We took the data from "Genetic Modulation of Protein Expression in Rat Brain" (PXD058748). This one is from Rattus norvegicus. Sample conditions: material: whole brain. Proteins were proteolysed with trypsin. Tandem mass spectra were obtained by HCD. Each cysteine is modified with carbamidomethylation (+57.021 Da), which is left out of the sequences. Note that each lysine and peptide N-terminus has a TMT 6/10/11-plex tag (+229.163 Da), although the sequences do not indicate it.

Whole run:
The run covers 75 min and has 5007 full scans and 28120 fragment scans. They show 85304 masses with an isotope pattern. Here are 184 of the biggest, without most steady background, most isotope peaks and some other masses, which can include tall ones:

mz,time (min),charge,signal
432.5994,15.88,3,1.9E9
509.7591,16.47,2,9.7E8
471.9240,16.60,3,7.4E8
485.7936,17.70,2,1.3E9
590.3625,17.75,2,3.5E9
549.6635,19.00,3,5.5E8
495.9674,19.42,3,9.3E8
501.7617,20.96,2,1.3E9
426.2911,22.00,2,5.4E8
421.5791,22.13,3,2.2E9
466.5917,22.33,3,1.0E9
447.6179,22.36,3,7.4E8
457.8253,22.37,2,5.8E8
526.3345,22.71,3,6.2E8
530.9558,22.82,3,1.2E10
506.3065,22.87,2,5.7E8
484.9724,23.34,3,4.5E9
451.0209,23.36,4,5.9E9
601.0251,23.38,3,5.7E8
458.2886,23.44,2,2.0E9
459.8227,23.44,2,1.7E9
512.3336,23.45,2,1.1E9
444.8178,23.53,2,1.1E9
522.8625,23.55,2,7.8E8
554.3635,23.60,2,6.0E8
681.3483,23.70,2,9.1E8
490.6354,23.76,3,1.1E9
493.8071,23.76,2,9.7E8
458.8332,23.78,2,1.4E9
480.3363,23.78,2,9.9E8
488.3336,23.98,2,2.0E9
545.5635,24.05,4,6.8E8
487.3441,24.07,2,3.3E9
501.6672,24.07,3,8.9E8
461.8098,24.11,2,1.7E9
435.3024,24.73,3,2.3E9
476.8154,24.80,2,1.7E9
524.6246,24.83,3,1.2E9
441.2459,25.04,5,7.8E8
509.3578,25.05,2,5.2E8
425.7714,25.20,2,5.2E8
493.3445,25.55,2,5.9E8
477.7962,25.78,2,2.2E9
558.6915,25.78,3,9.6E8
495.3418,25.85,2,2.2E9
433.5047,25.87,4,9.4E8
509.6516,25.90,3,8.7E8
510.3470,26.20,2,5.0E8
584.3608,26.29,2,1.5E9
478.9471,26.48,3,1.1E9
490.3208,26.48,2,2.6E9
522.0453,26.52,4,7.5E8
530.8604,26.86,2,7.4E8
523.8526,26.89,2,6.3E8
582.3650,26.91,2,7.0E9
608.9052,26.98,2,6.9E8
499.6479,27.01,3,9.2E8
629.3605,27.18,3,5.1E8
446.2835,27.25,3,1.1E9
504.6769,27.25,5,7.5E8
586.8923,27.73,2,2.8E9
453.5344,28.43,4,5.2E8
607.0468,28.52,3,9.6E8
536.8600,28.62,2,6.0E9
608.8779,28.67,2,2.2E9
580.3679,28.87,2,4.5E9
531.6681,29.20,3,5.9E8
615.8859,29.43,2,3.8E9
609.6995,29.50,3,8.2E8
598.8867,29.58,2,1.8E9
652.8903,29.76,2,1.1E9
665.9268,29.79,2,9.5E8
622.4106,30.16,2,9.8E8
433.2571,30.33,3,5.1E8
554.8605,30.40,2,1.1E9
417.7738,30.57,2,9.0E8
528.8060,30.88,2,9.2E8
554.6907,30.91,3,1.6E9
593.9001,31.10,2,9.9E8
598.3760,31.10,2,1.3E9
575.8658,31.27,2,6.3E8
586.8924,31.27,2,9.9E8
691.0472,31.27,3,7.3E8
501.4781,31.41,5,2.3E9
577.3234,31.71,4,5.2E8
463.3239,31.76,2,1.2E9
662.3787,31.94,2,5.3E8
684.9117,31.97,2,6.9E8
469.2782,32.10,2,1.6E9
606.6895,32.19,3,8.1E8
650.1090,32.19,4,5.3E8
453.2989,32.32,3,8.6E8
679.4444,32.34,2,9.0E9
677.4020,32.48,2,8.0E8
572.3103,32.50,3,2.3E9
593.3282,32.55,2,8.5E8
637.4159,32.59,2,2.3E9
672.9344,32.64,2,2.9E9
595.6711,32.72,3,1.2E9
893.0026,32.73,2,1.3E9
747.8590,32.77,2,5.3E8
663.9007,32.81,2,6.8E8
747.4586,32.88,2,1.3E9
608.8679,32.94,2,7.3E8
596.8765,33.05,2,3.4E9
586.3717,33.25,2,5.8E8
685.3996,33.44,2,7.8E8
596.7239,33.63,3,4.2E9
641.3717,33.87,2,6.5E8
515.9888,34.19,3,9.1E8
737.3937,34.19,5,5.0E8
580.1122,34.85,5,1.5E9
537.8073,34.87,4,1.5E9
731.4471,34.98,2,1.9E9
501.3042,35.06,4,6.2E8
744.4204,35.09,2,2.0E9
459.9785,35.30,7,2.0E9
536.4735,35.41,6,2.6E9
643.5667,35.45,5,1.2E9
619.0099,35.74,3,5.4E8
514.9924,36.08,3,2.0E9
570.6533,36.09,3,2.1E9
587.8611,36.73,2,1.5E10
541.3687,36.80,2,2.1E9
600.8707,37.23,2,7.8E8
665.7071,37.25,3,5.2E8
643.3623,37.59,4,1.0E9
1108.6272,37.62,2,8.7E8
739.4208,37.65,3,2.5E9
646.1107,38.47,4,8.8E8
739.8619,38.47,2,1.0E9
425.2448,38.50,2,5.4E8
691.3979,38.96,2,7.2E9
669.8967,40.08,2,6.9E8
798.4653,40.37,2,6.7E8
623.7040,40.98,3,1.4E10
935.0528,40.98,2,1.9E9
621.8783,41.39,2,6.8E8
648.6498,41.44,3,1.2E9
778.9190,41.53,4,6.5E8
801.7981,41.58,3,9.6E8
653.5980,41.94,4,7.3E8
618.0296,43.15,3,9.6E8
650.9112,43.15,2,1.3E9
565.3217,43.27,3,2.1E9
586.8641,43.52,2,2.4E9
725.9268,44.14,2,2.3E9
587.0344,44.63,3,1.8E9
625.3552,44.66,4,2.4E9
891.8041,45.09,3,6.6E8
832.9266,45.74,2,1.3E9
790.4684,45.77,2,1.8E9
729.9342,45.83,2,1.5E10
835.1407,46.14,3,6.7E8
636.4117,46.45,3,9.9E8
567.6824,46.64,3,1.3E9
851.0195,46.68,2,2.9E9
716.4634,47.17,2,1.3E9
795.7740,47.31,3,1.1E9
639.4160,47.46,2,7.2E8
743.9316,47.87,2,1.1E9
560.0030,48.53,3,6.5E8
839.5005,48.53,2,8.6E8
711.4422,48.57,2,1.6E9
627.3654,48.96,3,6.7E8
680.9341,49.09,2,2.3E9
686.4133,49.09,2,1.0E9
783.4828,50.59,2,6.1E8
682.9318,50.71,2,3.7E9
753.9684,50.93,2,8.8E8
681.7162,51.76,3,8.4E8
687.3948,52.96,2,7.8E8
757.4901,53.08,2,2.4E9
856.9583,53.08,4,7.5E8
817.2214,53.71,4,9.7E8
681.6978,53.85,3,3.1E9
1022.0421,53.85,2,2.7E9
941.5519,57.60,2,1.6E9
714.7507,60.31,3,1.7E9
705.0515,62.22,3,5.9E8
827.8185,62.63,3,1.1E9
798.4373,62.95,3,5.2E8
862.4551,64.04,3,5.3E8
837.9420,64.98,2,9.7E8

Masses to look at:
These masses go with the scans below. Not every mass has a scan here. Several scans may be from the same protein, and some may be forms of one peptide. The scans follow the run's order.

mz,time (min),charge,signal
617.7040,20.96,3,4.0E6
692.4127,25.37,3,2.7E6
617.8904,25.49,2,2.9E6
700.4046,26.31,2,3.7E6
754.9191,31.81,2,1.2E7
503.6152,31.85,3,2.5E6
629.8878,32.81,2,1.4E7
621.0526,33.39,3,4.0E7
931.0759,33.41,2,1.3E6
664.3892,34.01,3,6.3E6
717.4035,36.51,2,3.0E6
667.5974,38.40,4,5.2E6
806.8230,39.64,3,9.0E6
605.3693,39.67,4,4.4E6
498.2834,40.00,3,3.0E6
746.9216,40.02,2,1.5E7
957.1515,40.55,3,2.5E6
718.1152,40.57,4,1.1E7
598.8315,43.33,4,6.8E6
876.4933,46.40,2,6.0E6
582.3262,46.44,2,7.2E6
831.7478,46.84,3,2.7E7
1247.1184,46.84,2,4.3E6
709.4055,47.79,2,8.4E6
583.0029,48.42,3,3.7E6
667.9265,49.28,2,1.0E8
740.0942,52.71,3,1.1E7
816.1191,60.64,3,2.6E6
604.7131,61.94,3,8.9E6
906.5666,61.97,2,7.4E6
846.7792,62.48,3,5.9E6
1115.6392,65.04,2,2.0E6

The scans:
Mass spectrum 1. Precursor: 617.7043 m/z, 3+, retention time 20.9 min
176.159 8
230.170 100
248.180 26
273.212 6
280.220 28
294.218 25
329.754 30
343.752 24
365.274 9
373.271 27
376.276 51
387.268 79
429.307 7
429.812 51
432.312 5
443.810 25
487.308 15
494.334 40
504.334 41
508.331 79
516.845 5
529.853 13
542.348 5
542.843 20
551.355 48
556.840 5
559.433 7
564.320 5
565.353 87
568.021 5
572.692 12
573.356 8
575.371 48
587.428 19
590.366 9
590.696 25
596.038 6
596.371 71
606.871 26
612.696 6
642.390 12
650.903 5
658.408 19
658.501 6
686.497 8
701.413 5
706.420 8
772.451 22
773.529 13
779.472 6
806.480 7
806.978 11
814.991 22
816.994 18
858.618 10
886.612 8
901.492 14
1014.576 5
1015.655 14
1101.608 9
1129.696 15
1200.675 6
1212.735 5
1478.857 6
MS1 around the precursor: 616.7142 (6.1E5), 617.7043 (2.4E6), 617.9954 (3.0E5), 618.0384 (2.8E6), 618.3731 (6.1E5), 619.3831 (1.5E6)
Assignment: KVSLENM[Oxidation]AQK (confident)
Source protein: Dystonin (Dst, A0A8I5ZQD4)
Matched peaks: 376.28 (y1); 504.33 (y2); 575.37 (y3); 587.43 (b1); 294.22 (b1^2); 686.50 (b2); 343.75 (b2^2); 773.53 (b3); 387.27 (b3^2); 886.61 (b4); 443.81 (b4^2); 1015.66 (b5); 508.33 (b5^2); 1129.70 (b6); 565.35 (b6^2); 487.31 (y2-NH3); 658.41 (y4-CH4SO); 772.45 (y5-CH4SO); 901.49 (y6-CH4SO); 1014.58 (y7-CH4SO); 1101.61 (y8-CH4SO); 1200.68 (y9-CH4SO); 556.84 (b6-NH3^2); 1212.74 (b7-CH4SO); 559.43 (a1); 658.50 (a2); 858.62 (a4); 596.37 (precursor-CH4SO^3); 230.17 (whole tag)

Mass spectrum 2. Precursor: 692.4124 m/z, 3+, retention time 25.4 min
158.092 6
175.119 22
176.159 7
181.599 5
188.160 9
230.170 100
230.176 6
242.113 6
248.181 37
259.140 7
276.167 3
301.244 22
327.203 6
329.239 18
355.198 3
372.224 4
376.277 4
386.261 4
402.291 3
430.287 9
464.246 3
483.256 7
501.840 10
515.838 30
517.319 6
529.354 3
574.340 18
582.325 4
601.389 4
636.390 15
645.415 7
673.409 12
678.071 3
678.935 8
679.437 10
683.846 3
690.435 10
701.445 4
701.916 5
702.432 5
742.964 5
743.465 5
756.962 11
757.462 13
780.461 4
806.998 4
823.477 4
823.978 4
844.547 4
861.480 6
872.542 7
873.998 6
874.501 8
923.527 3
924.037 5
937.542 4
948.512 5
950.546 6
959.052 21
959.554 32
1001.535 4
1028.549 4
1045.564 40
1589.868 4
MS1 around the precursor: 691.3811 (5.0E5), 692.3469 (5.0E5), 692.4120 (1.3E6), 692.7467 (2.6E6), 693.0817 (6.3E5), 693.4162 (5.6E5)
Assignment: VTSGVKPSGLQVSTTR (confident)
Source protein: Periaxin (Prx, Q63425)
Matched peaks: 175.12 (y1); 276.17 (y2); 464.25 (y4); 861.48 (y8); 948.51 (y9); 1045.56 (y10); 701.92 (y11^2); 823.48 (y14^2); 874.00 (y15^2); 329.24 (b1); 430.29 (b2); 517.32 (b3); 574.34 (b4); 673.41 (b5); 515.84 (b6^2); 636.39 (b9^2); 756.96 (b11^2); 158.09 (y1-NH3); 259.14 (y2-NH3); 301.24 (a1); 402.29 (a2); 645.42 (a5); 242.11 (int(PSG)); 355.20 (int(PSGL)); 483.26 (int(PSGLQ)); 582.33 (int(PSGLQV)); 601.39 (int(SGVK)); 230.17 (whole tag); 757.46 (b11^2+i); 823.98 (y14^2+i); 874.50 (y15^2+i)

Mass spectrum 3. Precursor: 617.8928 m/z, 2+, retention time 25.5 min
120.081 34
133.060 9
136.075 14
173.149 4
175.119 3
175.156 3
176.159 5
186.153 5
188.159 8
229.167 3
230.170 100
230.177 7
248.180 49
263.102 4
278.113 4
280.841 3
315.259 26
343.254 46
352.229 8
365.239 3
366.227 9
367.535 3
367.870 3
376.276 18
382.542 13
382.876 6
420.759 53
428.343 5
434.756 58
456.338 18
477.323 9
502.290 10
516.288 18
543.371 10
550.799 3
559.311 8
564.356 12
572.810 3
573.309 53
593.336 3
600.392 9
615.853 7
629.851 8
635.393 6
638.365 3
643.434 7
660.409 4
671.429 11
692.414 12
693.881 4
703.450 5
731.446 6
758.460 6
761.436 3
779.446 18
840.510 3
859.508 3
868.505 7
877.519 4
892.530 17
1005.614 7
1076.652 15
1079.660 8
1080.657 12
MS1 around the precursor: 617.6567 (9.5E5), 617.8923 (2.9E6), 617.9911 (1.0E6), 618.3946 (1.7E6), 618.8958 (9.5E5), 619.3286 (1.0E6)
Assignment: LLSGASTK (confident)
Source protein: E3 ubiquitin-protein ligase SH3RF1 (Sh3rf1, Q71F54)
Matched peaks: 376.28 (y1); 477.32 (y2); 564.36 (y3); 635.39 (y4); 692.41 (y5); 779.45 (y6); 892.53 (y7); 343.25 (b1); 456.34 (b2); 543.37 (b3); 600.39 (b4); 671.43 (b5); 758.46 (b6); 859.51 (b7); 761.44 (y6-H2O); 315.26 (a1); 428.34 (a2); 643.43 (a5); 230.17 (whole tag)

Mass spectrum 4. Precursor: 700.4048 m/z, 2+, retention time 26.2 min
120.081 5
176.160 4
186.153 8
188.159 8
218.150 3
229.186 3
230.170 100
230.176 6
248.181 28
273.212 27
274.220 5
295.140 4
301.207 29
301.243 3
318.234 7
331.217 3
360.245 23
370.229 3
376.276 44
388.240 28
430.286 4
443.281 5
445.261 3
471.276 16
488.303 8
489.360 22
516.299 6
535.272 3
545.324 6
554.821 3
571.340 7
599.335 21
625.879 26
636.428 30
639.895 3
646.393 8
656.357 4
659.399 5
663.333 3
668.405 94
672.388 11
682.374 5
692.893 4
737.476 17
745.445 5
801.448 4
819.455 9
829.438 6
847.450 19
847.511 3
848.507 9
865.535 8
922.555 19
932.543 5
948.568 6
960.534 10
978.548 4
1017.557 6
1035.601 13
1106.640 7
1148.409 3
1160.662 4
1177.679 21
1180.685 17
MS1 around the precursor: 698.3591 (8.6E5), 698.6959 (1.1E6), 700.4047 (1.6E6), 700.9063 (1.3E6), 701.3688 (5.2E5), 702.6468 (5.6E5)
Assignment: ASM[Oxidation]QTFLK (confident)
Source protein: Dystonin (Dst, A0A8I5ZQD4)
Matched peaks: 376.28 (y1); 489.36 (y2); 636.43 (y3); 737.48 (y4); 865.54 (y5); 301.21 (b1); 388.24 (b2); 535.27 (b3); 663.33 (b4); 848.51 (y5-NH3); 948.57 (y6-CH4SO); 1035.60 (y7-CH4SO); 370.23 (b2-H2O); 471.28 (b3-CH4SO); 599.34 (b4-CH4SO); 847.45 (b6-CH4SO); 960.53 (b7-CH4SO); 273.21 (a1); 360.25 (a2); 668.41 (precursor-CH4SO^2); 120.08 (imm F); 230.17 (whole tag)

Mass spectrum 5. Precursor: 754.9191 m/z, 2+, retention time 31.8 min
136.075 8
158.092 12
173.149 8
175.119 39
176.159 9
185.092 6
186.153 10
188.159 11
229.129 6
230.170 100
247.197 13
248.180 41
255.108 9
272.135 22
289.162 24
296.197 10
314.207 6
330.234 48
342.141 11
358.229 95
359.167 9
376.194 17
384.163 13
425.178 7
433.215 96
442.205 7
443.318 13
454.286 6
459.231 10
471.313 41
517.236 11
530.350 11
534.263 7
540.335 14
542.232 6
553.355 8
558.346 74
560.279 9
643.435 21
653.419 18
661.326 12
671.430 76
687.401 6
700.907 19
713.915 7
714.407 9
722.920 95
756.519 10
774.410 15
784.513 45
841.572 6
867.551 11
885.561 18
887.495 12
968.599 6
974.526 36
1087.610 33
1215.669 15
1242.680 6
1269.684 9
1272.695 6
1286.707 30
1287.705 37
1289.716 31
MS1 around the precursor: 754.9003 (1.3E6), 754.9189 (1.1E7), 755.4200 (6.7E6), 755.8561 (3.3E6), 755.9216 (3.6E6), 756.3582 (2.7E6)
Assignment: QLSLLTTM[Oxidation]SNR (confident)
Source protein: Vitamin D-binding protein (Gc, A0A8I5ZW66)
Matched peaks: 175.12 (y1); 289.16 (y2); 376.19 (y3); 358.23 (b1); 471.31 (b2); 558.35 (b3); 671.43 (b4); 784.51 (b5); 885.56 (b6); 158.09 (y1-NH3); 272.14 (y2-NH3); 359.17 (y3-NH3); 459.23 (y4-CH4SO); 560.28 (y5-CH4SO); 661.33 (y6-CH4SO); 774.41 (y7-CH4SO); 887.50 (y8-CH4SO); 974.53 (y9-CH4SO); 1087.61 (y10-CH4SO); 454.29 (b2-NH3); 540.34 (b3-H2O); 653.42 (b4-H2O); 867.55 (b6-H2O); 968.60 (b7-H2O); 330.23 (a1); 443.32 (a2); 530.35 (a3); 643.44 (a4); 756.52 (a5); 722.92 (precursor-CH4SO^2); 296.20 (int(LSL-H2O)); 314.21 (int(LSL)); 230.17 (whole tag)

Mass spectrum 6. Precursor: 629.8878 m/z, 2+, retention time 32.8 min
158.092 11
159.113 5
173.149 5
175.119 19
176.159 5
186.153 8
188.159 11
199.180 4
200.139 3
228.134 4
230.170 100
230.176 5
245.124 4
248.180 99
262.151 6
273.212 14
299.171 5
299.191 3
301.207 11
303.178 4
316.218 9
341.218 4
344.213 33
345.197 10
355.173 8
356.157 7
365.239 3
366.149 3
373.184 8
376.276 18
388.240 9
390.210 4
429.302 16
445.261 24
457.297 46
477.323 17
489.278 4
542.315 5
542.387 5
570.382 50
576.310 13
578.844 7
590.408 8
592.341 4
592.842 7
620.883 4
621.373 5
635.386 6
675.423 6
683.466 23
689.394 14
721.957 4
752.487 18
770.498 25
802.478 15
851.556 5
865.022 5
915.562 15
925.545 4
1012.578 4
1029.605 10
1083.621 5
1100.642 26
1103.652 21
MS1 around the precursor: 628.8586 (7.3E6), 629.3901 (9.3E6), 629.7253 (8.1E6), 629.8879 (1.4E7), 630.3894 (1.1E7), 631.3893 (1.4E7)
Assignment: NLLISVQSR (confident)
Source protein: Dystonin (Dst, A0A8I5ZQD4)
Matched peaks: 175.12 (y1); 262.15 (y2); 390.21 (y3); 489.28 (y4); 576.31 (y5); 689.39 (y6); 345.20 (y6^2); 802.48 (y7); 915.56 (y8); 344.21 (b1); 457.30 (b2); 570.38 (b3); 683.47 (b4); 770.50 (b5); 158.09 (y1-NH3); 245.12 (y2-NH3); 373.18 (y3-NH3); 752.49 (b5-H2O); 851.56 (b6-H2O); 316.22 (a1); 429.30 (a2); 542.39 (a3); 620.88 (precursor-H2O^2); 621.37 (precursor-NH3^2); 200.14 (int(VQ-CO)); 228.13 (int(VQ)); 230.17 (whole tag)

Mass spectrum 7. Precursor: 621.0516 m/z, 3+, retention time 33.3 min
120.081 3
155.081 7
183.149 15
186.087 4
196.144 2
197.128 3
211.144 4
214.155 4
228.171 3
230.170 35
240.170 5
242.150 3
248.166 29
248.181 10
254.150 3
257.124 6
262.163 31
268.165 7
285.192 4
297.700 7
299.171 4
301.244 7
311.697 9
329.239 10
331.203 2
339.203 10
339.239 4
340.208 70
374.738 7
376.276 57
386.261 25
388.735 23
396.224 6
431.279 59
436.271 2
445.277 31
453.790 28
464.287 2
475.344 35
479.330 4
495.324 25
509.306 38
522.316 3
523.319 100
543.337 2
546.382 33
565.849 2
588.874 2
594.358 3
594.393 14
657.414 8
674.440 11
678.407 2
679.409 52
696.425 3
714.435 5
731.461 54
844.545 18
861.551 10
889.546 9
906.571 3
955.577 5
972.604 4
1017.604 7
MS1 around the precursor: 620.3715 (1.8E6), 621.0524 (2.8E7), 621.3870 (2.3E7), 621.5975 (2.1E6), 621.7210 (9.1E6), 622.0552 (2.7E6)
Assignment: VGHVGPLQIGQAVK (confident)
Source protein: E3 ubiquitin-protein ligase TRIM32 (Trim32, Q66H79)
Matched peaks: 376.28 (y1); 475.34 (y2); 546.38 (y3); 674.44 (y4); 731.46 (y5); 844.55 (y6); 972.60 (y7); 329.24 (b1); 386.26 (b2); 523.32 (b3); 262.16 (b3^2); 311.70 (b4^2); 679.41 (b5); 340.21 (b5^2); 388.74 (b6^2); 889.55 (b7); 445.28 (b7^2); 1017.60 (b8); 509.31 (b8^2); 565.85 (b9^2); 594.36 (b10^2); 657.41 (y4-NH3); 714.44 (y5-NH3); 955.58 (y7-NH3); 331.20 (b5-H2O^2); 436.27 (b7-H2O^2); 301.24 (a1); 495.32 (a3); 861.55 (a7); 155.08 (int(GP)); 183.15 (int(PL-CO)); 186.09 (int(GQ)); 211.14 (int(PL)); 214.16 (int(LQ-CO)); 242.15 (int(LQ)); 254.15 (int(VGP)); 257.12 (int(GQA)); 268.17 (int(GPL)); 299.17 (int(QIG)); 339.20 (int(PLQ)); 396.22 (int(GPLQ)); 230.17 (whole tag)

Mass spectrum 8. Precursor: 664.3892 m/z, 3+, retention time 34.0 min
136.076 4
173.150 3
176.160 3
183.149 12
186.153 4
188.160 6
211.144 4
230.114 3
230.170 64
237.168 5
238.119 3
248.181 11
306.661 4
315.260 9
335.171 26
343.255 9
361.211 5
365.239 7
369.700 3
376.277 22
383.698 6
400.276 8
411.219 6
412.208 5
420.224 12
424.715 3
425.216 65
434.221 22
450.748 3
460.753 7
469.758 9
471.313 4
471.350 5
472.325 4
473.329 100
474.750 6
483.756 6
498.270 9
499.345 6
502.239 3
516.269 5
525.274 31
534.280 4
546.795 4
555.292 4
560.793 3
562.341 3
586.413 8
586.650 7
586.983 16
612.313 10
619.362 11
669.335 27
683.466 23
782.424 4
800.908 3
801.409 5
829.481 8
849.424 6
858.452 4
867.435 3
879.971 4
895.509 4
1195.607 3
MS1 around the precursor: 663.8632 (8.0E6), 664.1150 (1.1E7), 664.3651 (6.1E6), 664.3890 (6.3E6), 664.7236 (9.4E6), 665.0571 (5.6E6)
Assignment: MHGGGPTVTAGLPLPK (confident)
Source protein: C-1-tetrahydrofolate synthase, cytoplasmic (Mthfd1, P27653)
Matched peaks: 376.28 (y1); 473.33 (y2); 237.17 (y2^2); 586.41 (y3); 683.47 (y4); 361.21 (b1); 498.27 (b2); 555.29 (b3); 612.31 (b4); 306.66 (b4^2); 669.34 (b5); 335.17 (b5^2); 383.70 (b6^2); 867.44 (b7); 434.22 (b7^2); 483.76 (b8^2); 534.28 (b9^2); 1195.61 (b11); 849.42 (b7-H2O); 425.22 (b7-H2O^2); 474.75 (b8-H2O^2); 525.27 (b9-H2O^2); 560.79 (b10-H2O^2); 183.15 (int(LP-CO)); 211.14 (int(LP)); 230.11 (int(TAG)); 230.17 (whole tag)

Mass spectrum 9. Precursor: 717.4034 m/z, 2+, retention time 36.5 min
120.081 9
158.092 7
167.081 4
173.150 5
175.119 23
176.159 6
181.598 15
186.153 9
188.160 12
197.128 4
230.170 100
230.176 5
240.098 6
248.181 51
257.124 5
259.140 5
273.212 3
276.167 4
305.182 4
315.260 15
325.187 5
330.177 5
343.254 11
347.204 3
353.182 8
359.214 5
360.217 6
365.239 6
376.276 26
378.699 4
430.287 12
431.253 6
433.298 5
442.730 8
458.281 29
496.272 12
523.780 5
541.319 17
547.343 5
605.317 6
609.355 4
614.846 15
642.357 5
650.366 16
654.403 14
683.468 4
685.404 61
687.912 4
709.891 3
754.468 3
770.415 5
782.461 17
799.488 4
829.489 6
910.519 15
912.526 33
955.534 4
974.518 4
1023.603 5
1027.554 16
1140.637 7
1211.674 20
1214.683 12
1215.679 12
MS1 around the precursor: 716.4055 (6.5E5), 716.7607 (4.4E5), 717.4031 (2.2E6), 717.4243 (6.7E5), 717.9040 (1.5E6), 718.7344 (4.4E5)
Assignment: LDM[Oxidation]LQQIATR (confident)
Source protein: Dystonin (Dst, A0A8I5ZQD4)
Matched peaks: 175.12 (y1); 276.17 (y2); 347.20 (y3); 829.49 (y7); 343.25 (b1); 458.28 (b2); 605.32 (b3); 974.52 (b6); 158.09 (y1-NH3); 259.14 (y2-NH3); 330.18 (y3-NH3); 912.53 (y8-CH4SO); 1027.55 (y9-CH4SO); 541.32 (b3-CH4SO); 654.40 (b4-CH4SO); 782.46 (b5-CH4SO); 910.52 (b6-CH4SO); 1023.60 (b7-CH4SO); 1140.64 (b8-H2O); 315.26 (a1); 430.29 (a2); 685.40 (precursor-CH4SO^2); 230.17 (whole tag)

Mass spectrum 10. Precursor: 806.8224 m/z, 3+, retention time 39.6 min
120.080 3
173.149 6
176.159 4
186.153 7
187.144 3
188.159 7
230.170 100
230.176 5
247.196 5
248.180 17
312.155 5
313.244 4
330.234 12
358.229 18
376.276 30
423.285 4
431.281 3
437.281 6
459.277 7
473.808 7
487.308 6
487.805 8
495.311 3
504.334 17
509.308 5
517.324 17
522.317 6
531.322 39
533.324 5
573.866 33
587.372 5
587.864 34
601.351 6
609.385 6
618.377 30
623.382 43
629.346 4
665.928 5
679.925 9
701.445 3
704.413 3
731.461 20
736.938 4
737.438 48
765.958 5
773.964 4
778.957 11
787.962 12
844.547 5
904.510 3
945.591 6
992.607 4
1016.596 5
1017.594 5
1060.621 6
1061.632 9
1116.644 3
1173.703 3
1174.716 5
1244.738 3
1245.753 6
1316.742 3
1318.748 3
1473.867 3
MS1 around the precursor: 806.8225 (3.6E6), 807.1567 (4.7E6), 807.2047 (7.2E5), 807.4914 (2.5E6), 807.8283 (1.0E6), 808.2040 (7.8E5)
Assignment: QTGKTSIAIDTIINQK (confident)
Source protein: ATP synthase F(1) complex subunit alpha, mitochondrial (Atp5f1a, P15999)
Matched peaks: 376.28 (y1); 504.33 (y2); 618.38 (y3); 731.46 (y4); 844.55 (y5); 945.59 (y6); 1060.62 (y7); 1173.70 (y8); 1244.74 (y9); 358.23 (b1); 459.28 (b2); 437.28 (b4^2); 487.81 (b5^2); 1061.63 (b6); 531.32 (b6^2); 1174.72 (b7); 587.86 (b7^2); 1245.75 (b8); 623.38 (b8^2); 679.93 (b9^2); 1473.87 (b10); 737.44 (b10^2); 787.96 (b11^2); 487.31 (y2-NH3); 601.35 (y3-NH3); 522.32 (b6-H2O^2); 778.96 (b11-H2O^2); 330.23 (a1); 431.28 (a2); 230.17 (whole tag)

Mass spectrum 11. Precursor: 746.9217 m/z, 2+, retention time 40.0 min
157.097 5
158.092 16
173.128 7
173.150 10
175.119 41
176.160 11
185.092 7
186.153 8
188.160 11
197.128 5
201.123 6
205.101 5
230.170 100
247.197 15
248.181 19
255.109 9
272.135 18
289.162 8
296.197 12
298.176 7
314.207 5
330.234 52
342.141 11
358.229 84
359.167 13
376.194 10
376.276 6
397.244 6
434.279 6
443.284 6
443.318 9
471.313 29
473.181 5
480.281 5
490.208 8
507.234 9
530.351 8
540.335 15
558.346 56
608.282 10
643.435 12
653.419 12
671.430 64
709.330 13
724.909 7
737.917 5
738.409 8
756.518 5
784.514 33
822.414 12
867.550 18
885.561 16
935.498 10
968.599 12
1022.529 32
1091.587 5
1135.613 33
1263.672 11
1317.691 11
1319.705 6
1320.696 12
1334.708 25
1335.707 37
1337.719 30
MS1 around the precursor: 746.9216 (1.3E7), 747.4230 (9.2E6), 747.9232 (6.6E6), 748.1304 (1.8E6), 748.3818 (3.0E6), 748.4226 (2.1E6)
Compared with scan 5, the neutral mass is about 15.99 Da lighter. Recurring here: that scan's b2, b3, b4, b5, b6, y1, y2 and y3.
Assignment: QLSLLTTMSNR (confident)
Source protein: Vitamin D-binding protein (Gc, A0A8I5ZW66)
Matched peaks: 175.12 (y1); 289.16 (y2); 376.19 (y3); 507.23 (y4); 608.28 (y5); 709.33 (y6); 822.41 (y7); 935.50 (y8); 1022.53 (y9); 1135.61 (y10); 358.23 (b1); 471.31 (b2); 558.35 (b3); 671.43 (b4); 784.51 (b5); 885.56 (b6); 158.09 (y1-NH3); 272.14 (y2-NH3); 359.17 (y3-NH3); 490.21 (y4-NH3); 540.34 (b3-H2O); 653.42 (b4-H2O); 867.55 (b6-H2O); 968.60 (b7-H2O); 330.23 (a1); 443.32 (a2); 530.35 (a3); 643.44 (a4); 756.52 (a5); 737.92 (precursor-H2O^2); 738.41 (precursor-NH3^2); 173.13 (int(LS-CO)); 201.12 (int(LS)); 296.20 (int(LSL-H2O)); 314.21 (int(LSL)); 230.17 (whole tag)

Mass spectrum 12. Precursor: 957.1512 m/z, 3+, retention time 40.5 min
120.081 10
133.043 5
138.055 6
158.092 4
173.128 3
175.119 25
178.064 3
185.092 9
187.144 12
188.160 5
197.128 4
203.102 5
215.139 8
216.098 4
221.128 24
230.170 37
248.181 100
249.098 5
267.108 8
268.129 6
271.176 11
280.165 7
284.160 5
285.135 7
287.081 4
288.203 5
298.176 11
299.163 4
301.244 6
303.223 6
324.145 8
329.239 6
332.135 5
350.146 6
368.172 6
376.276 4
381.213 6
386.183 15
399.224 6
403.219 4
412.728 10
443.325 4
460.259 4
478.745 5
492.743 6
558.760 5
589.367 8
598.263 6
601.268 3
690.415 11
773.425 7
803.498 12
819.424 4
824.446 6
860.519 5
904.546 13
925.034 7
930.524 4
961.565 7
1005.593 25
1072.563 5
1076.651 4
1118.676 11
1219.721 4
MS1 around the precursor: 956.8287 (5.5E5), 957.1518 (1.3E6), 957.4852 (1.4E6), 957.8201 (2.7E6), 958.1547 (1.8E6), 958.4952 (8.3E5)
Assignment: TFHETLNCCGSNTLTTLTTTVLR (confident)
Source protein: 26 kDa cell surface protein TAPA-1 (rCG_47614, A6HYA2)
Matched peaks: 175.12 (y1); 288.20 (y2); 589.37 (y5); 690.42 (y6); 803.50 (y7); 904.55 (y8); 1005.59 (y9); 1118.68 (y10); 1219.72 (y11); 819.42 (y15^2); 1072.56 (b7); 158.09 (y1-NH3); 271.18 (y2-NH3); 303.22 (a1); 403.22 (int(TTTV)); 120.08 (imm F); 133.04 (imm C(cam)); 230.17 (whole tag)

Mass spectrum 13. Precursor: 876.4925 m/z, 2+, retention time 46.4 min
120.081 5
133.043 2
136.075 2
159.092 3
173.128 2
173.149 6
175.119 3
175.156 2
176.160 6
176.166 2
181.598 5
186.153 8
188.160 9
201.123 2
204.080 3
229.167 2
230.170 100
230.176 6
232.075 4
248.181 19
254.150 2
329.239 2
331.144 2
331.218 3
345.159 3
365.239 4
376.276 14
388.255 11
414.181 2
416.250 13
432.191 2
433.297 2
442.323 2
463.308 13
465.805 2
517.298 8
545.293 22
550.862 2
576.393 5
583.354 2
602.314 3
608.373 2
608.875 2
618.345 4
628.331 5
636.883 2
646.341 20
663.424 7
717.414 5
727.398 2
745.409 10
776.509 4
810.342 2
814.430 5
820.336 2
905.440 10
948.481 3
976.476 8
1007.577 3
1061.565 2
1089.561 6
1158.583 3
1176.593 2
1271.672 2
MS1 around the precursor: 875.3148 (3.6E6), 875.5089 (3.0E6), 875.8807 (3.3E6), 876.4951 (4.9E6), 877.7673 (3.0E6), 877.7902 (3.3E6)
Assignment: WETVCALSISK (confident)
Source protein: Dystonin (Dst, A0A8I5ZQD4)
Matched peaks: 376.28 (y1); 463.31 (y2); 576.39 (y3); 663.42 (y4); 776.51 (y5); 1007.58 (y7); 416.25 (b1); 545.29 (b2); 646.34 (b3); 745.41 (b4); 905.44 (b5); 976.48 (b6); 1089.56 (b7); 1176.59 (b8); 628.33 (b3-H2O); 727.40 (b4-H2O); 1158.58 (b8-H2O); 1271.67 (b9-H2O); 388.26 (a1); 517.30 (a2); 618.35 (a3); 717.41 (a4); 948.48 (a6); 1061.57 (a7); 173.13 (int(TV-CO)); 201.12 (int(TV)); 204.08 (int(CA-CO)); 232.08 (int(CA)); 331.14 (int(VCA)); 345.16 (int(CAL)); 432.19 (int(TVCA)); 133.04 (imm C(cam)); 159.09 (imm W); 230.17 (whole tag)

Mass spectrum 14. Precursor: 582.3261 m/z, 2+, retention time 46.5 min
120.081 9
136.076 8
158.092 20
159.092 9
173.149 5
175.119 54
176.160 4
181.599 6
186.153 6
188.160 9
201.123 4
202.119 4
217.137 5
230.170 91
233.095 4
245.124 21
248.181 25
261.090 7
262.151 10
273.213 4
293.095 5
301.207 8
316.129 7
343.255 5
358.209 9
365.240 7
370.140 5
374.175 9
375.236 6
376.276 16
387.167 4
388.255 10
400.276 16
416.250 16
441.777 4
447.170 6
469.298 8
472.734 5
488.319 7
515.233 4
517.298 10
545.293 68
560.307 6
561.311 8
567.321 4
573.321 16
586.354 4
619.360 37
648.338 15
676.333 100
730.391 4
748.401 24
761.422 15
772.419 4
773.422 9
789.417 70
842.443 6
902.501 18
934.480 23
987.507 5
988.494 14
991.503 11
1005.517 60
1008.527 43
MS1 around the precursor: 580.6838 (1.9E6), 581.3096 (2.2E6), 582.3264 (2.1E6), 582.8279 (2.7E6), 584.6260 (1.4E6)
Assignment: WEMLLSR (confident)
Source protein: Dystonin (Dst, A0A8I5ZQD4)
Matched peaks: 175.12 (y1); 262.15 (y2); 375.24 (y3); 488.32 (y4); 619.36 (y5); 748.40 (y6); 416.25 (b1); 545.29 (b2); 676.33 (b3); 789.42 (b4); 902.50 (b5); 158.09 (y1-NH3); 245.12 (y2-NH3); 358.21 (y3-NH3); 730.39 (y6-H2O); 388.26 (a1); 517.30 (a2); 648.34 (a3); 761.42 (a4); 573.32 (precursor-H2O^2); 201.12 (int(LS)); 233.10 (int(EM-CO)); 261.09 (int(EM)); 374.18 (int(EML)); 159.09 (imm W); 230.17 (whole tag)

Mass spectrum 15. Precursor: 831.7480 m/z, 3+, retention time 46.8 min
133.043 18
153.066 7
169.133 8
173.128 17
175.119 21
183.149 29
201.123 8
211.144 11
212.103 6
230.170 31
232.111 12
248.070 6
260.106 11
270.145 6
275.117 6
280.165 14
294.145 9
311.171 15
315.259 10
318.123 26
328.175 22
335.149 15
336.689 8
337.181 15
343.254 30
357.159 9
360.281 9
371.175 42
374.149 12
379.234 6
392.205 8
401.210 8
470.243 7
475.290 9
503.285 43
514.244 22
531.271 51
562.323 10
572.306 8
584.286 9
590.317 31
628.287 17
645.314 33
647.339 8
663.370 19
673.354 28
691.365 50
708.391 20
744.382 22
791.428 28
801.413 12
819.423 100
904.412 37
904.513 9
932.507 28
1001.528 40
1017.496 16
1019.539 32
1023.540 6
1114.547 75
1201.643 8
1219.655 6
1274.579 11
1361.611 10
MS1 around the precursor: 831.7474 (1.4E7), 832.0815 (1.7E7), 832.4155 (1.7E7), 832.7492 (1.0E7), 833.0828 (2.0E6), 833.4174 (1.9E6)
Assignment: LCSTQLSLSCPLCVNPVCR (confident)
Source protein: Ferrochelatase (Fech, A0A8I6GEM4)
Matched peaks: 175.12 (y1); 335.15 (y2); 531.27 (y4); 645.31 (y5); 744.38 (y6); 904.41 (y7); 1017.50 (y8); 1114.55 (y9); 1274.58 (y10); 1361.61 (y11); 343.25 (b1); 503.29 (b2); 590.32 (b3); 691.37 (b4); 819.42 (b5); 932.51 (b6); 1019.54 (b7); 1219.66 (b9); 318.12 (y2-NH3); 514.24 (y4-NH3); 628.29 (y5-NH3); 572.31 (b3-H2O); 673.35 (b4-H2O); 801.41 (b5-H2O); 1001.53 (b7-H2O); 1201.64 (b9-H2O); 315.26 (a1); 475.29 (a2); 562.32 (a3); 663.37 (a4); 791.43 (a5); 904.51 (a6); 173.13 (int(LS-CO)); 183.15 (int(PL-CO)); 201.12 (int(LS)); 211.14 (int(PL)); 212.10 (int(NP)); 232.11 (int(CV-CO)); 248.07 (int(CS)); 260.11 (int(CV)); 311.17 (int(VNP)); 357.16 (int(PVC)); 371.18 (int(CPL)); 374.15 (int(CVN)); 470.24 (int(PLCV)); 584.29 (int(PLCVN)); 133.04 (imm C(cam)); 230.17 (whole tag)

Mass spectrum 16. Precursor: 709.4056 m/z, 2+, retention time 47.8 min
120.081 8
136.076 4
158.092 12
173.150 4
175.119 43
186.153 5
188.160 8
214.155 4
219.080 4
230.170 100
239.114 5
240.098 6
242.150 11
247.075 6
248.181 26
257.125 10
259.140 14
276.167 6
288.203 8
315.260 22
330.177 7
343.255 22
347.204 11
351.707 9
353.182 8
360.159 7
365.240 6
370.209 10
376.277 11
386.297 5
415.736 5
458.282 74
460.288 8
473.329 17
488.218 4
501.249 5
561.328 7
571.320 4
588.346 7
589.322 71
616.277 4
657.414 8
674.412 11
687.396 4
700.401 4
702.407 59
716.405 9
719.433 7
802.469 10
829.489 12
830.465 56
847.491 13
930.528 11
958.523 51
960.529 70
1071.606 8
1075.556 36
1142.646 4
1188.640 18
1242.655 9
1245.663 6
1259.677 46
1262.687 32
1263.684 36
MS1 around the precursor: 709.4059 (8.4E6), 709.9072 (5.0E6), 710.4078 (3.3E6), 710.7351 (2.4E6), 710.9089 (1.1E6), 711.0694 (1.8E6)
Relative to scan 9, the neutral mass is about 16.00 Da lighter. The peaks in common include that scan's b1, b2, y1, y2, y3 and y7. Moved by the same mass: scan 9's b3 to 589.32, b6 to 958.52.
Assignment: LDMLQQIATR (confident)
Source protein: Dystonin (Dst, A0A8I5ZQD4)
Matched peaks: 175.12 (y1); 276.17 (y2); 347.20 (y3); 460.29 (y4); 588.35 (y5); 716.41 (y6); 829.49 (y7); 960.53 (y8); 1075.56 (y9); 343.26 (b1); 458.28 (b2); 589.32 (b3); 702.41 (b4); 830.47 (b5); 958.52 (b6); 1071.61 (b7); 1142.65 (b8); 158.09 (y1-NH3); 259.14 (y2-NH3); 330.18 (y3-NH3); 315.26 (a1); 561.33 (a3); 674.41 (a4); 802.47 (a5); 930.53 (a6); 700.40 (precursor-H2O^2); 214.16 (int(LQ-CO)); 219.08 (int(DM-CO)); 242.15 (int(LQ)); 247.08 (int(DM)); 257.13 (int(QQ)); 360.16 (int(DML)); 370.21 (int(LQQ)); 488.22 (int(DMLQ)); 501.25 (int(MLQQ)); 230.17 (whole tag)

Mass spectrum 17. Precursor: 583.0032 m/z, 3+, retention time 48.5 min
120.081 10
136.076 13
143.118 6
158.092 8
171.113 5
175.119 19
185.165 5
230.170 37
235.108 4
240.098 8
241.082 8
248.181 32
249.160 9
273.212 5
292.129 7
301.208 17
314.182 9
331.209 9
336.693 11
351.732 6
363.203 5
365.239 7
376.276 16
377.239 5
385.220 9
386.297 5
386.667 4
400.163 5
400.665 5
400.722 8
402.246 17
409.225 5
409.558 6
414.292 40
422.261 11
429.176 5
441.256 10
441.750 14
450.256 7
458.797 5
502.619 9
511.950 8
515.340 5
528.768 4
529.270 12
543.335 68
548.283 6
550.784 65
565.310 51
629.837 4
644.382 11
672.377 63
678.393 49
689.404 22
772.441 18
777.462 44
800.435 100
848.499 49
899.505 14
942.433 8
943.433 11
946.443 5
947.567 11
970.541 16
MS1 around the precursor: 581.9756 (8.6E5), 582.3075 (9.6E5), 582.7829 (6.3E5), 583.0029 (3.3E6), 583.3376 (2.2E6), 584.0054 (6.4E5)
Assignment: AIEEQVAVIYAGVR (confident)
Source protein: ATP synthase F(1) complex subunit alpha, mitochondrial (Atp5f1a, P15999)
Matched peaks: 175.12 (y1); 331.21 (y3); 402.25 (y4); 565.31 (y5); 678.39 (y6); 777.46 (y7); 848.50 (y8); 947.57 (y9); 301.21 (b1); 414.29 (b2); 543.34 (b3); 672.38 (b4); 800.44 (b5); 899.51 (b6); 970.54 (b7); 158.09 (y1-NH3); 314.18 (y3-NH3); 385.22 (y4-NH3); 548.28 (y5-NH3); 273.21 (a1); 386.30 (a2); 515.34 (a3); 644.38 (a4); 772.44 (a5); 143.12 (int(VA-CO)); 171.11 (int(VA)); 235.11 (int(YA)); 292.13 (int(YAG)); 136.08 (imm Y); 230.17 (whole tag)

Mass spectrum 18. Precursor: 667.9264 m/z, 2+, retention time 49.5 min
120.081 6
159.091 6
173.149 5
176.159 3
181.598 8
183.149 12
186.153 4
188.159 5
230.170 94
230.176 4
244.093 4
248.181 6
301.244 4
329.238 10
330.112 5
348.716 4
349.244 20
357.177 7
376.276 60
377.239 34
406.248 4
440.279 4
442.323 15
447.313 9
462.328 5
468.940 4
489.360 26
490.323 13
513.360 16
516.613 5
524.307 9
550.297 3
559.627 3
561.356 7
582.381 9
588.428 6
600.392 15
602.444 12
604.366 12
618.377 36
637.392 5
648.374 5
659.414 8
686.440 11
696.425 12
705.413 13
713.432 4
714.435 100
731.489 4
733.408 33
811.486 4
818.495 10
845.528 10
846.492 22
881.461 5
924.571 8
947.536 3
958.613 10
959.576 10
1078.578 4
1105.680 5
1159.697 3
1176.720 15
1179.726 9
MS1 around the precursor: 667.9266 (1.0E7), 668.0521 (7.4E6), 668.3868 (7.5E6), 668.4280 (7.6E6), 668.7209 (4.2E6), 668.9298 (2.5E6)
Assignment: FLNELLK (likely); alternatively FLNELIK (unlikely)
Source protein: Ubiquitin-protein ligase E3C (Ube3c, D3ZHB7)
Matched peaks for the leading candidate: 376.28 (y1); 489.36 (y2); 602.44 (y3); 731.49 (y4); 845.53 (y5); 958.61 (y6); 377.24 (b1); 490.32 (b2); 604.37 (b3); 733.41 (b4); 846.49 (b5); 959.58 (b6); 349.24 (a1); 462.33 (a2); 705.41 (a4); 659.41 (precursor-NH3^2); 357.18 (int(LNE)); 120.08 (imm F); 230.17 (whole tag)
Probably co-isolated: VLASNPIMESIGNAK (3+), giving 442.32 (b2); 447.31 (y2); 513.36 (b3); 561.36 (y3); 600.39 (b4); 618.38 (y4); 714.44 (b5); 811.49 (b6); 818.50 (y6); 924.57 (b7); 947.54 (y7); 1078.58 (y8)

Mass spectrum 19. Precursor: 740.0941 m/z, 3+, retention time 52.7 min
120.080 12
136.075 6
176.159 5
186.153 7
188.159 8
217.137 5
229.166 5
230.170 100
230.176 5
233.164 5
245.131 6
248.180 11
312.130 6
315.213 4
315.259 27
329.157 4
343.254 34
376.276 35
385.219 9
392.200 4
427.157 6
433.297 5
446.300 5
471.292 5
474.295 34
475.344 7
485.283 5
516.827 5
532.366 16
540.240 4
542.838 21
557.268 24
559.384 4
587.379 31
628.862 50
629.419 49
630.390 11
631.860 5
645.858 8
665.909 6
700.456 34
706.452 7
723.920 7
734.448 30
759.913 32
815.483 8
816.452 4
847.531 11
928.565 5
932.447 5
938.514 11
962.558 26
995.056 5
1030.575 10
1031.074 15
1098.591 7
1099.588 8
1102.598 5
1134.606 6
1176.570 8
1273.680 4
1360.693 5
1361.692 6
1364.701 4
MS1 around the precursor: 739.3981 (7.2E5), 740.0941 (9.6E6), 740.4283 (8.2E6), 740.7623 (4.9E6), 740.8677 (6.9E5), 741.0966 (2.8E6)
Assignment: IMLFIDGDRIDAPGVK (confident)
Source protein: Xaa-Pro aminopeptidase 1 (Xpnpep1, O54975)
Matched peaks: 376.28 (y1); 475.34 (y2); 532.37 (y3); 629.42 (y4); 315.21 (y4^2); 700.46 (y5); 815.48 (y6); 928.57 (y7); 542.84 (y8^2); 628.86 (y10^2); 816.45 (y13^2); 938.51 (y15^2); 343.25 (b1); 474.30 (b2); 587.38 (b3); 734.45 (b4); 847.53 (b5); 962.56 (b6); 1134.61 (b8); 645.86 (b9^2); 759.91 (b11^2); 1273.68 (b9-NH3); 315.26 (a1); 446.30 (a2); 559.38 (a3); 706.45 (a4); 217.14 (int(ML-CO)); 245.13 (int(ML)); 329.16 (int(GDR)); 385.22 (int(DRI)); 392.20 (int(MLF)); 120.08 (imm F); 230.17 (whole tag)

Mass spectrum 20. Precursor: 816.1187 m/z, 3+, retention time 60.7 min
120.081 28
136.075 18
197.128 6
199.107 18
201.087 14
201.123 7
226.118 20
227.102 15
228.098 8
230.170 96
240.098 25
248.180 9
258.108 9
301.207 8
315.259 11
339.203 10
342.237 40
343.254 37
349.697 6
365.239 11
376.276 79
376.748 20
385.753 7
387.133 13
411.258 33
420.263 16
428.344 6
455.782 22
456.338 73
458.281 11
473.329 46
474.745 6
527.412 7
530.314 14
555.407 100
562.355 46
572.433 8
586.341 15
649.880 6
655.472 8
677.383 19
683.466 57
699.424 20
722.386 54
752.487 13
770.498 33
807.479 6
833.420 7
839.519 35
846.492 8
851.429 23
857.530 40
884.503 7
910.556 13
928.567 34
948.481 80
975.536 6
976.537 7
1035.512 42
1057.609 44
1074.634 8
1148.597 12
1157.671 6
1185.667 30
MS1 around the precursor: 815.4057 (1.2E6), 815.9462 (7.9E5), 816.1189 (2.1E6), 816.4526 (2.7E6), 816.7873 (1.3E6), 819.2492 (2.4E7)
Assignment: LLVQSSAEQLLSPECWK (confident)
Source protein: Ectopic P-granules 5 autophagy tethering factor (Epg5, A0A0G2JZ84)
Matched peaks: 376.28 (y1); 562.36 (y2); 722.39 (y3); 851.43 (y4); 948.48 (y5); 474.75 (y5^2); 1035.51 (y6); 1148.60 (y7); 343.25 (b1); 456.34 (b2); 555.41 (b3); 683.47 (b4); 770.50 (b5); 857.53 (b6); 928.57 (b7); 1057.61 (b8); 1185.67 (b9); 833.42 (y4-H2O); 752.49 (b5-H2O); 839.52 (b6-H2O); 910.56 (b7-H2O); 315.26 (a1); 428.34 (a2); 527.41 (a3); 655.47 (a4); 1157.67 (a9); 199.11 (int(PE-CO)); 201.09 (int(AE)); 201.12 (int(LS)); 227.10 (int(PE)); 240.10 (int(EQ-H2O)); 258.11 (int(EQ)); 387.13 (int(PEC)); 411.26 (int(LLSP)); 230.17 (whole tag)

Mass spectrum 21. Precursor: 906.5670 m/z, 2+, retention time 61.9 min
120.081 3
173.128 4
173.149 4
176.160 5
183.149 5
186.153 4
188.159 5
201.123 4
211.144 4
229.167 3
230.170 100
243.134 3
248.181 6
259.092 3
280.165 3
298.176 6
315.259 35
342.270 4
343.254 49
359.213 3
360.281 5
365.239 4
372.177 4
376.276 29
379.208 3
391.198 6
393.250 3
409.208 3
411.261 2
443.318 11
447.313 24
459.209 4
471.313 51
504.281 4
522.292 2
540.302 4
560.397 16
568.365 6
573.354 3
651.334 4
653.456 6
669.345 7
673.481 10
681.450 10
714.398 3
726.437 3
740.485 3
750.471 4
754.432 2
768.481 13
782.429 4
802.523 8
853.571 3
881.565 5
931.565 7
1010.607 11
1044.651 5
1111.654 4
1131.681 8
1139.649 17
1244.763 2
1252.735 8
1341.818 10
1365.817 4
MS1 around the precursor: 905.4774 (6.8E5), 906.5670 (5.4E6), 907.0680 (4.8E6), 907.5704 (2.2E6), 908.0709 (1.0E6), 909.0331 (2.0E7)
Assignment: IQPLSLEELLAK (confident)
Source protein: Probable ATP-dependent RNA helicase DDX23 (Ddx23, A6KC96)
Matched peaks: 376.28 (y1); 447.31 (y2); 560.40 (y3); 673.48 (y4); 802.52 (y5); 931.57 (y6); 1044.65 (y7); 1131.68 (y8); 1244.76 (y9); 1341.82 (y10); 343.25 (b1); 471.31 (b2); 568.37 (b3); 681.45 (b4); 768.48 (b5); 881.57 (b6); 1010.61 (b7); 1139.65 (b8); 1252.74 (b9); 1365.82 (b10); 726.44 (y11-H2O^2); 750.47 (b5-H2O); 315.26 (a1); 443.32 (a2); 653.46 (a4); 740.49 (a5); 853.57 (a6); 1111.65 (a8); 173.13 (int(LS-CO)); 183.15 (int(PL-CO)); 201.12 (int(LS)); 211.14 (int(PL)); 243.13 (int(LE)); 259.09 (int(EE)); 280.17 (int(PLS-H2O)); 298.18 (int(PLS)); 372.18 (int(LEE)); 411.26 (int(PLSL)); 459.21 (int(SLEE)); 540.30 (int(PLSLE)); 669.35 (int(PLSLEE)); 230.17 (whole tag)

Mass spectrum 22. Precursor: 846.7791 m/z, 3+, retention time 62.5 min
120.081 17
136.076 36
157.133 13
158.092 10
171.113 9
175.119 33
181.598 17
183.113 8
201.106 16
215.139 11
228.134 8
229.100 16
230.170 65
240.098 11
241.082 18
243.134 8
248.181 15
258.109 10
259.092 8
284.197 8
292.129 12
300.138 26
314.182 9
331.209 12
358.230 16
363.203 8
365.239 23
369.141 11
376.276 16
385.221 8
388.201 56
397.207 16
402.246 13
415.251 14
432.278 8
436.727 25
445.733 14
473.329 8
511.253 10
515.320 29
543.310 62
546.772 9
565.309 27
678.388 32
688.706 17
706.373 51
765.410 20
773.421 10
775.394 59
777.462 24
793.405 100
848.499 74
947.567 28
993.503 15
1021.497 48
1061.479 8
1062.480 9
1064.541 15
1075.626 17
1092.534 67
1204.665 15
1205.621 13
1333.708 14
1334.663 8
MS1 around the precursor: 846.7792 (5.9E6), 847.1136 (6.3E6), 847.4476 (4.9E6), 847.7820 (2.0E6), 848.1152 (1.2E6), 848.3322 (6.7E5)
Relative to scan 17, the neutral mass is about 791.33 Da heavier. Recurring here: that scan's y1, y3, y4, y5, y6, y7, y8 and y9. Shifted by that mass: that scan's b1 to 1092.53 (b8 here), b2 to 1205.62 (b9 here), b3 to 1334.66 (b10 here).
Assignment: QGQYSPMAIEEQVAVIYAGVR (confident)
Source protein: ATP synthase F(1) complex subunit alpha, mitochondrial (Atp5f1a, P15999)
Matched peaks: 175.12 (y1); 331.21 (y3); 402.25 (y4); 565.31 (y5); 678.39 (y6); 777.46 (y7); 848.50 (y8); 947.57 (y9); 1075.63 (y10); 1204.67 (y11); 1333.71 (y12); 358.23 (b1); 415.25 (b2); 543.31 (b3); 706.37 (b4); 793.41 (b5); 1021.50 (b7); 1092.53 (b8); 1205.62 (b9); 1334.66 (b10); 158.09 (y1-NH3); 314.18 (y3-NH3); 385.22 (y4-NH3); 775.39 (b5-H2O); 765.41 (a5); 993.50 (a7); 1064.54 (a8); 171.11 (int(VA)); 201.11 (int(PM-CO)); 215.14 (int(IE-CO)); 228.13 (int(QV)); 229.10 (int(PM)); 240.10 (int(EQ-H2O)); 241.08 (int(EE-H2O)); 243.13 (int(IE)); 258.11 (int(EQ)); 259.09 (int(EE)); 284.20 (int(AVI)); 292.13 (int(QY)); 300.14 (int(PMA)); 136.08 (imm Y); 230.17 (whole tag)

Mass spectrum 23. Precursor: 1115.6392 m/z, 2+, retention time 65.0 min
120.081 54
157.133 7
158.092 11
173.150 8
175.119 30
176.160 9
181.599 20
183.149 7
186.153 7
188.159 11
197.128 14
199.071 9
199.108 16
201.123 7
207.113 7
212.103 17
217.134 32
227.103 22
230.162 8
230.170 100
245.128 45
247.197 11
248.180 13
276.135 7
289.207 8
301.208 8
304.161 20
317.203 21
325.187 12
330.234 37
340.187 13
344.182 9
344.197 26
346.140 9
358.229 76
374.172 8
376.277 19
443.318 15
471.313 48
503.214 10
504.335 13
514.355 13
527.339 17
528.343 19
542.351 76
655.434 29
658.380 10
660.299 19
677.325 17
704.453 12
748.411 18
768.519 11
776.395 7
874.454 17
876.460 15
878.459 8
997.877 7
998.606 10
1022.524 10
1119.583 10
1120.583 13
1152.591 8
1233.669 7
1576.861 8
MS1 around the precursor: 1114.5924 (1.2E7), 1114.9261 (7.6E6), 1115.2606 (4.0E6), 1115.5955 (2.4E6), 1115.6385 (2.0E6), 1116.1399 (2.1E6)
Assignment: QLAILTELPFVVPFEER (confident)
Source protein: Ubiquitin-protein ligase E3C (Ube3c, D3ZHB7)
Matched peaks: 175.12 (y1); 304.16 (y2); 677.33 (y5); 776.40 (y6); 1022.52 (y8); 1119.58 (y9); 358.23 (b1); 471.31 (b2); 542.35 (b3); 655.43 (b4); 768.52 (b5); 998.61 (b7); 158.09 (y1-NH3); 660.30 (y5-NH3); 330.23 (a1); 443.32 (a2); 514.36 (a3); 197.13 (int(VP)); 217.13 (int(PF-CO)); 245.13 (int(PF)); 340.19 (int(ELP)); 344.18 (int(LTE)); 344.20 (int(PFV)); 374.17 (int(PFE)); 503.21 (int(PFEE)); 120.08 (imm F); 230.17 (whole tag); 1120.58 (y9+i)

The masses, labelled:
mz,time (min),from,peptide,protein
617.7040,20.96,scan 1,KVSLENM[Oxidation]AQK,Dst
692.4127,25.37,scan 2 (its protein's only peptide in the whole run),VTSGVKPSGLQVSTTR,Prx (rests on one peptide)
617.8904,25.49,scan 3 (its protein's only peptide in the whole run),LLSGASTK,Sh3rf1 (rests on one peptide)
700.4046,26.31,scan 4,ASM[Oxidation]QTFLK,Dst
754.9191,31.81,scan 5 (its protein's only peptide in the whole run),QLSLLTTM[Oxidation]SNR,Vitamin D-binding protein (A0A8I5ZW66) (rests on one peptide)
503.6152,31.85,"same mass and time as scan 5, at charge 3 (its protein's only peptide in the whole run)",QLSLLTTM[Oxidation]SNR,Vitamin D-binding protein (A0A8I5ZW66) (rests on one peptide)
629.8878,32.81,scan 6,NLLISVQSR,Dst
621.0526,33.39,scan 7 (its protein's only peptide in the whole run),VGHVGPLQIGQAVK,Trim32 (rests on one peptide)
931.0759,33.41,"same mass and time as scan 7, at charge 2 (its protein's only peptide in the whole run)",VGHVGPLQIGQAVK,Trim32 (rests on one peptide)
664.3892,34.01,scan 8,MHGGGPTVTAGLPLPK,Mthfd1
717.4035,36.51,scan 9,LDM[Oxidation]LQQIATR,Dst
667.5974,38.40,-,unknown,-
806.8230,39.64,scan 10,QTGKTSIAIDTIINQK,Atp5f1a
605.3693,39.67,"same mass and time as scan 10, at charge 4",QTGKTSIAIDTIINQK,Atp5f1a
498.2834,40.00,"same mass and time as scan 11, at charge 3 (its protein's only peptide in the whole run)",QLSLLTTMSNR,Vitamin D-binding protein (A0A8I5ZW66) (rests on one peptide)
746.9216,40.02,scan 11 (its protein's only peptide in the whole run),QLSLLTTMSNR,Vitamin D-binding protein (A0A8I5ZW66) (rests on one peptide)
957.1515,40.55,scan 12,TFHETLNCCGSNTLTTLTTTVLR,26 kDa cell surface protein TAPA-1 (A6HYA2)
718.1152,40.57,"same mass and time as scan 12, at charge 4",TFHETLNCCGSNTLTTLTTTVLR,26 kDa cell surface protein TAPA-1 (A6HYA2)
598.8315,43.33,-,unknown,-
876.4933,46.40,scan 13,WETVCALSISK,Dst
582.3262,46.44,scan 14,WEMLLSR,Dst
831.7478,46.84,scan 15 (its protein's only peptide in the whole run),LCSTQLSLSCPLCVNPVCR,Fech (rests on one peptide)
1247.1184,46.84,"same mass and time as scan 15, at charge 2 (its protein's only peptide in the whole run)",LCSTQLSLSCPLCVNPVCR,Fech (rests on one peptide)
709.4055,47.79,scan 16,LDMLQQIATR,Dst
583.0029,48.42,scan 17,AIEEQVAVIYAGVR,Atp5f1a
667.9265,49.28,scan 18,FLNELLK (I or L uncertain),Ube3c
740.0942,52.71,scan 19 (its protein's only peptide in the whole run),IMLFIDGDRIDAPGVK,Xpnpep1 (rests on one peptide)
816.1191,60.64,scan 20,LLVQSSAEQLLSPECWK,Epg5
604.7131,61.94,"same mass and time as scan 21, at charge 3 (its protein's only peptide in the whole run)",IQPLSLEELLAK,Ddx23 (rests on one peptide)
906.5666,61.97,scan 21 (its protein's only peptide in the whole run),IQPLSLEELLAK,Ddx23 (rests on one peptide)
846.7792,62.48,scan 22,QGQYSPMAIEEQVAVIYAGVR,Atp5f1a
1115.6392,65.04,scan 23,QLAILTELPFVVPFEER,Ube3c

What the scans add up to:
- Scans 1, 4, 6, 9, 13, 14 and 16: 6 peptides of Dystonin (Dst, A0A8I5ZQD4). These scans cover residues 561-570, 5147-5156, 5305-5312, 5575-5581, 6769-6777 and 6996-7006 of its 7701 residues.
- Scans 10, 17 and 22: 3 peptides of ATP synthase F(1) complex subunit alpha, mitochondrial (Atp5f1a, P15999). These scans cover residues 215-230 and 473-493 of its 553 residues.
- Scans 18 and 23: 2 peptides of Ubiquitin-protein ligase E3C (Ube3c, D3ZHB7). These scans cover residues 682-698 and 776-782 of its 1083 residues.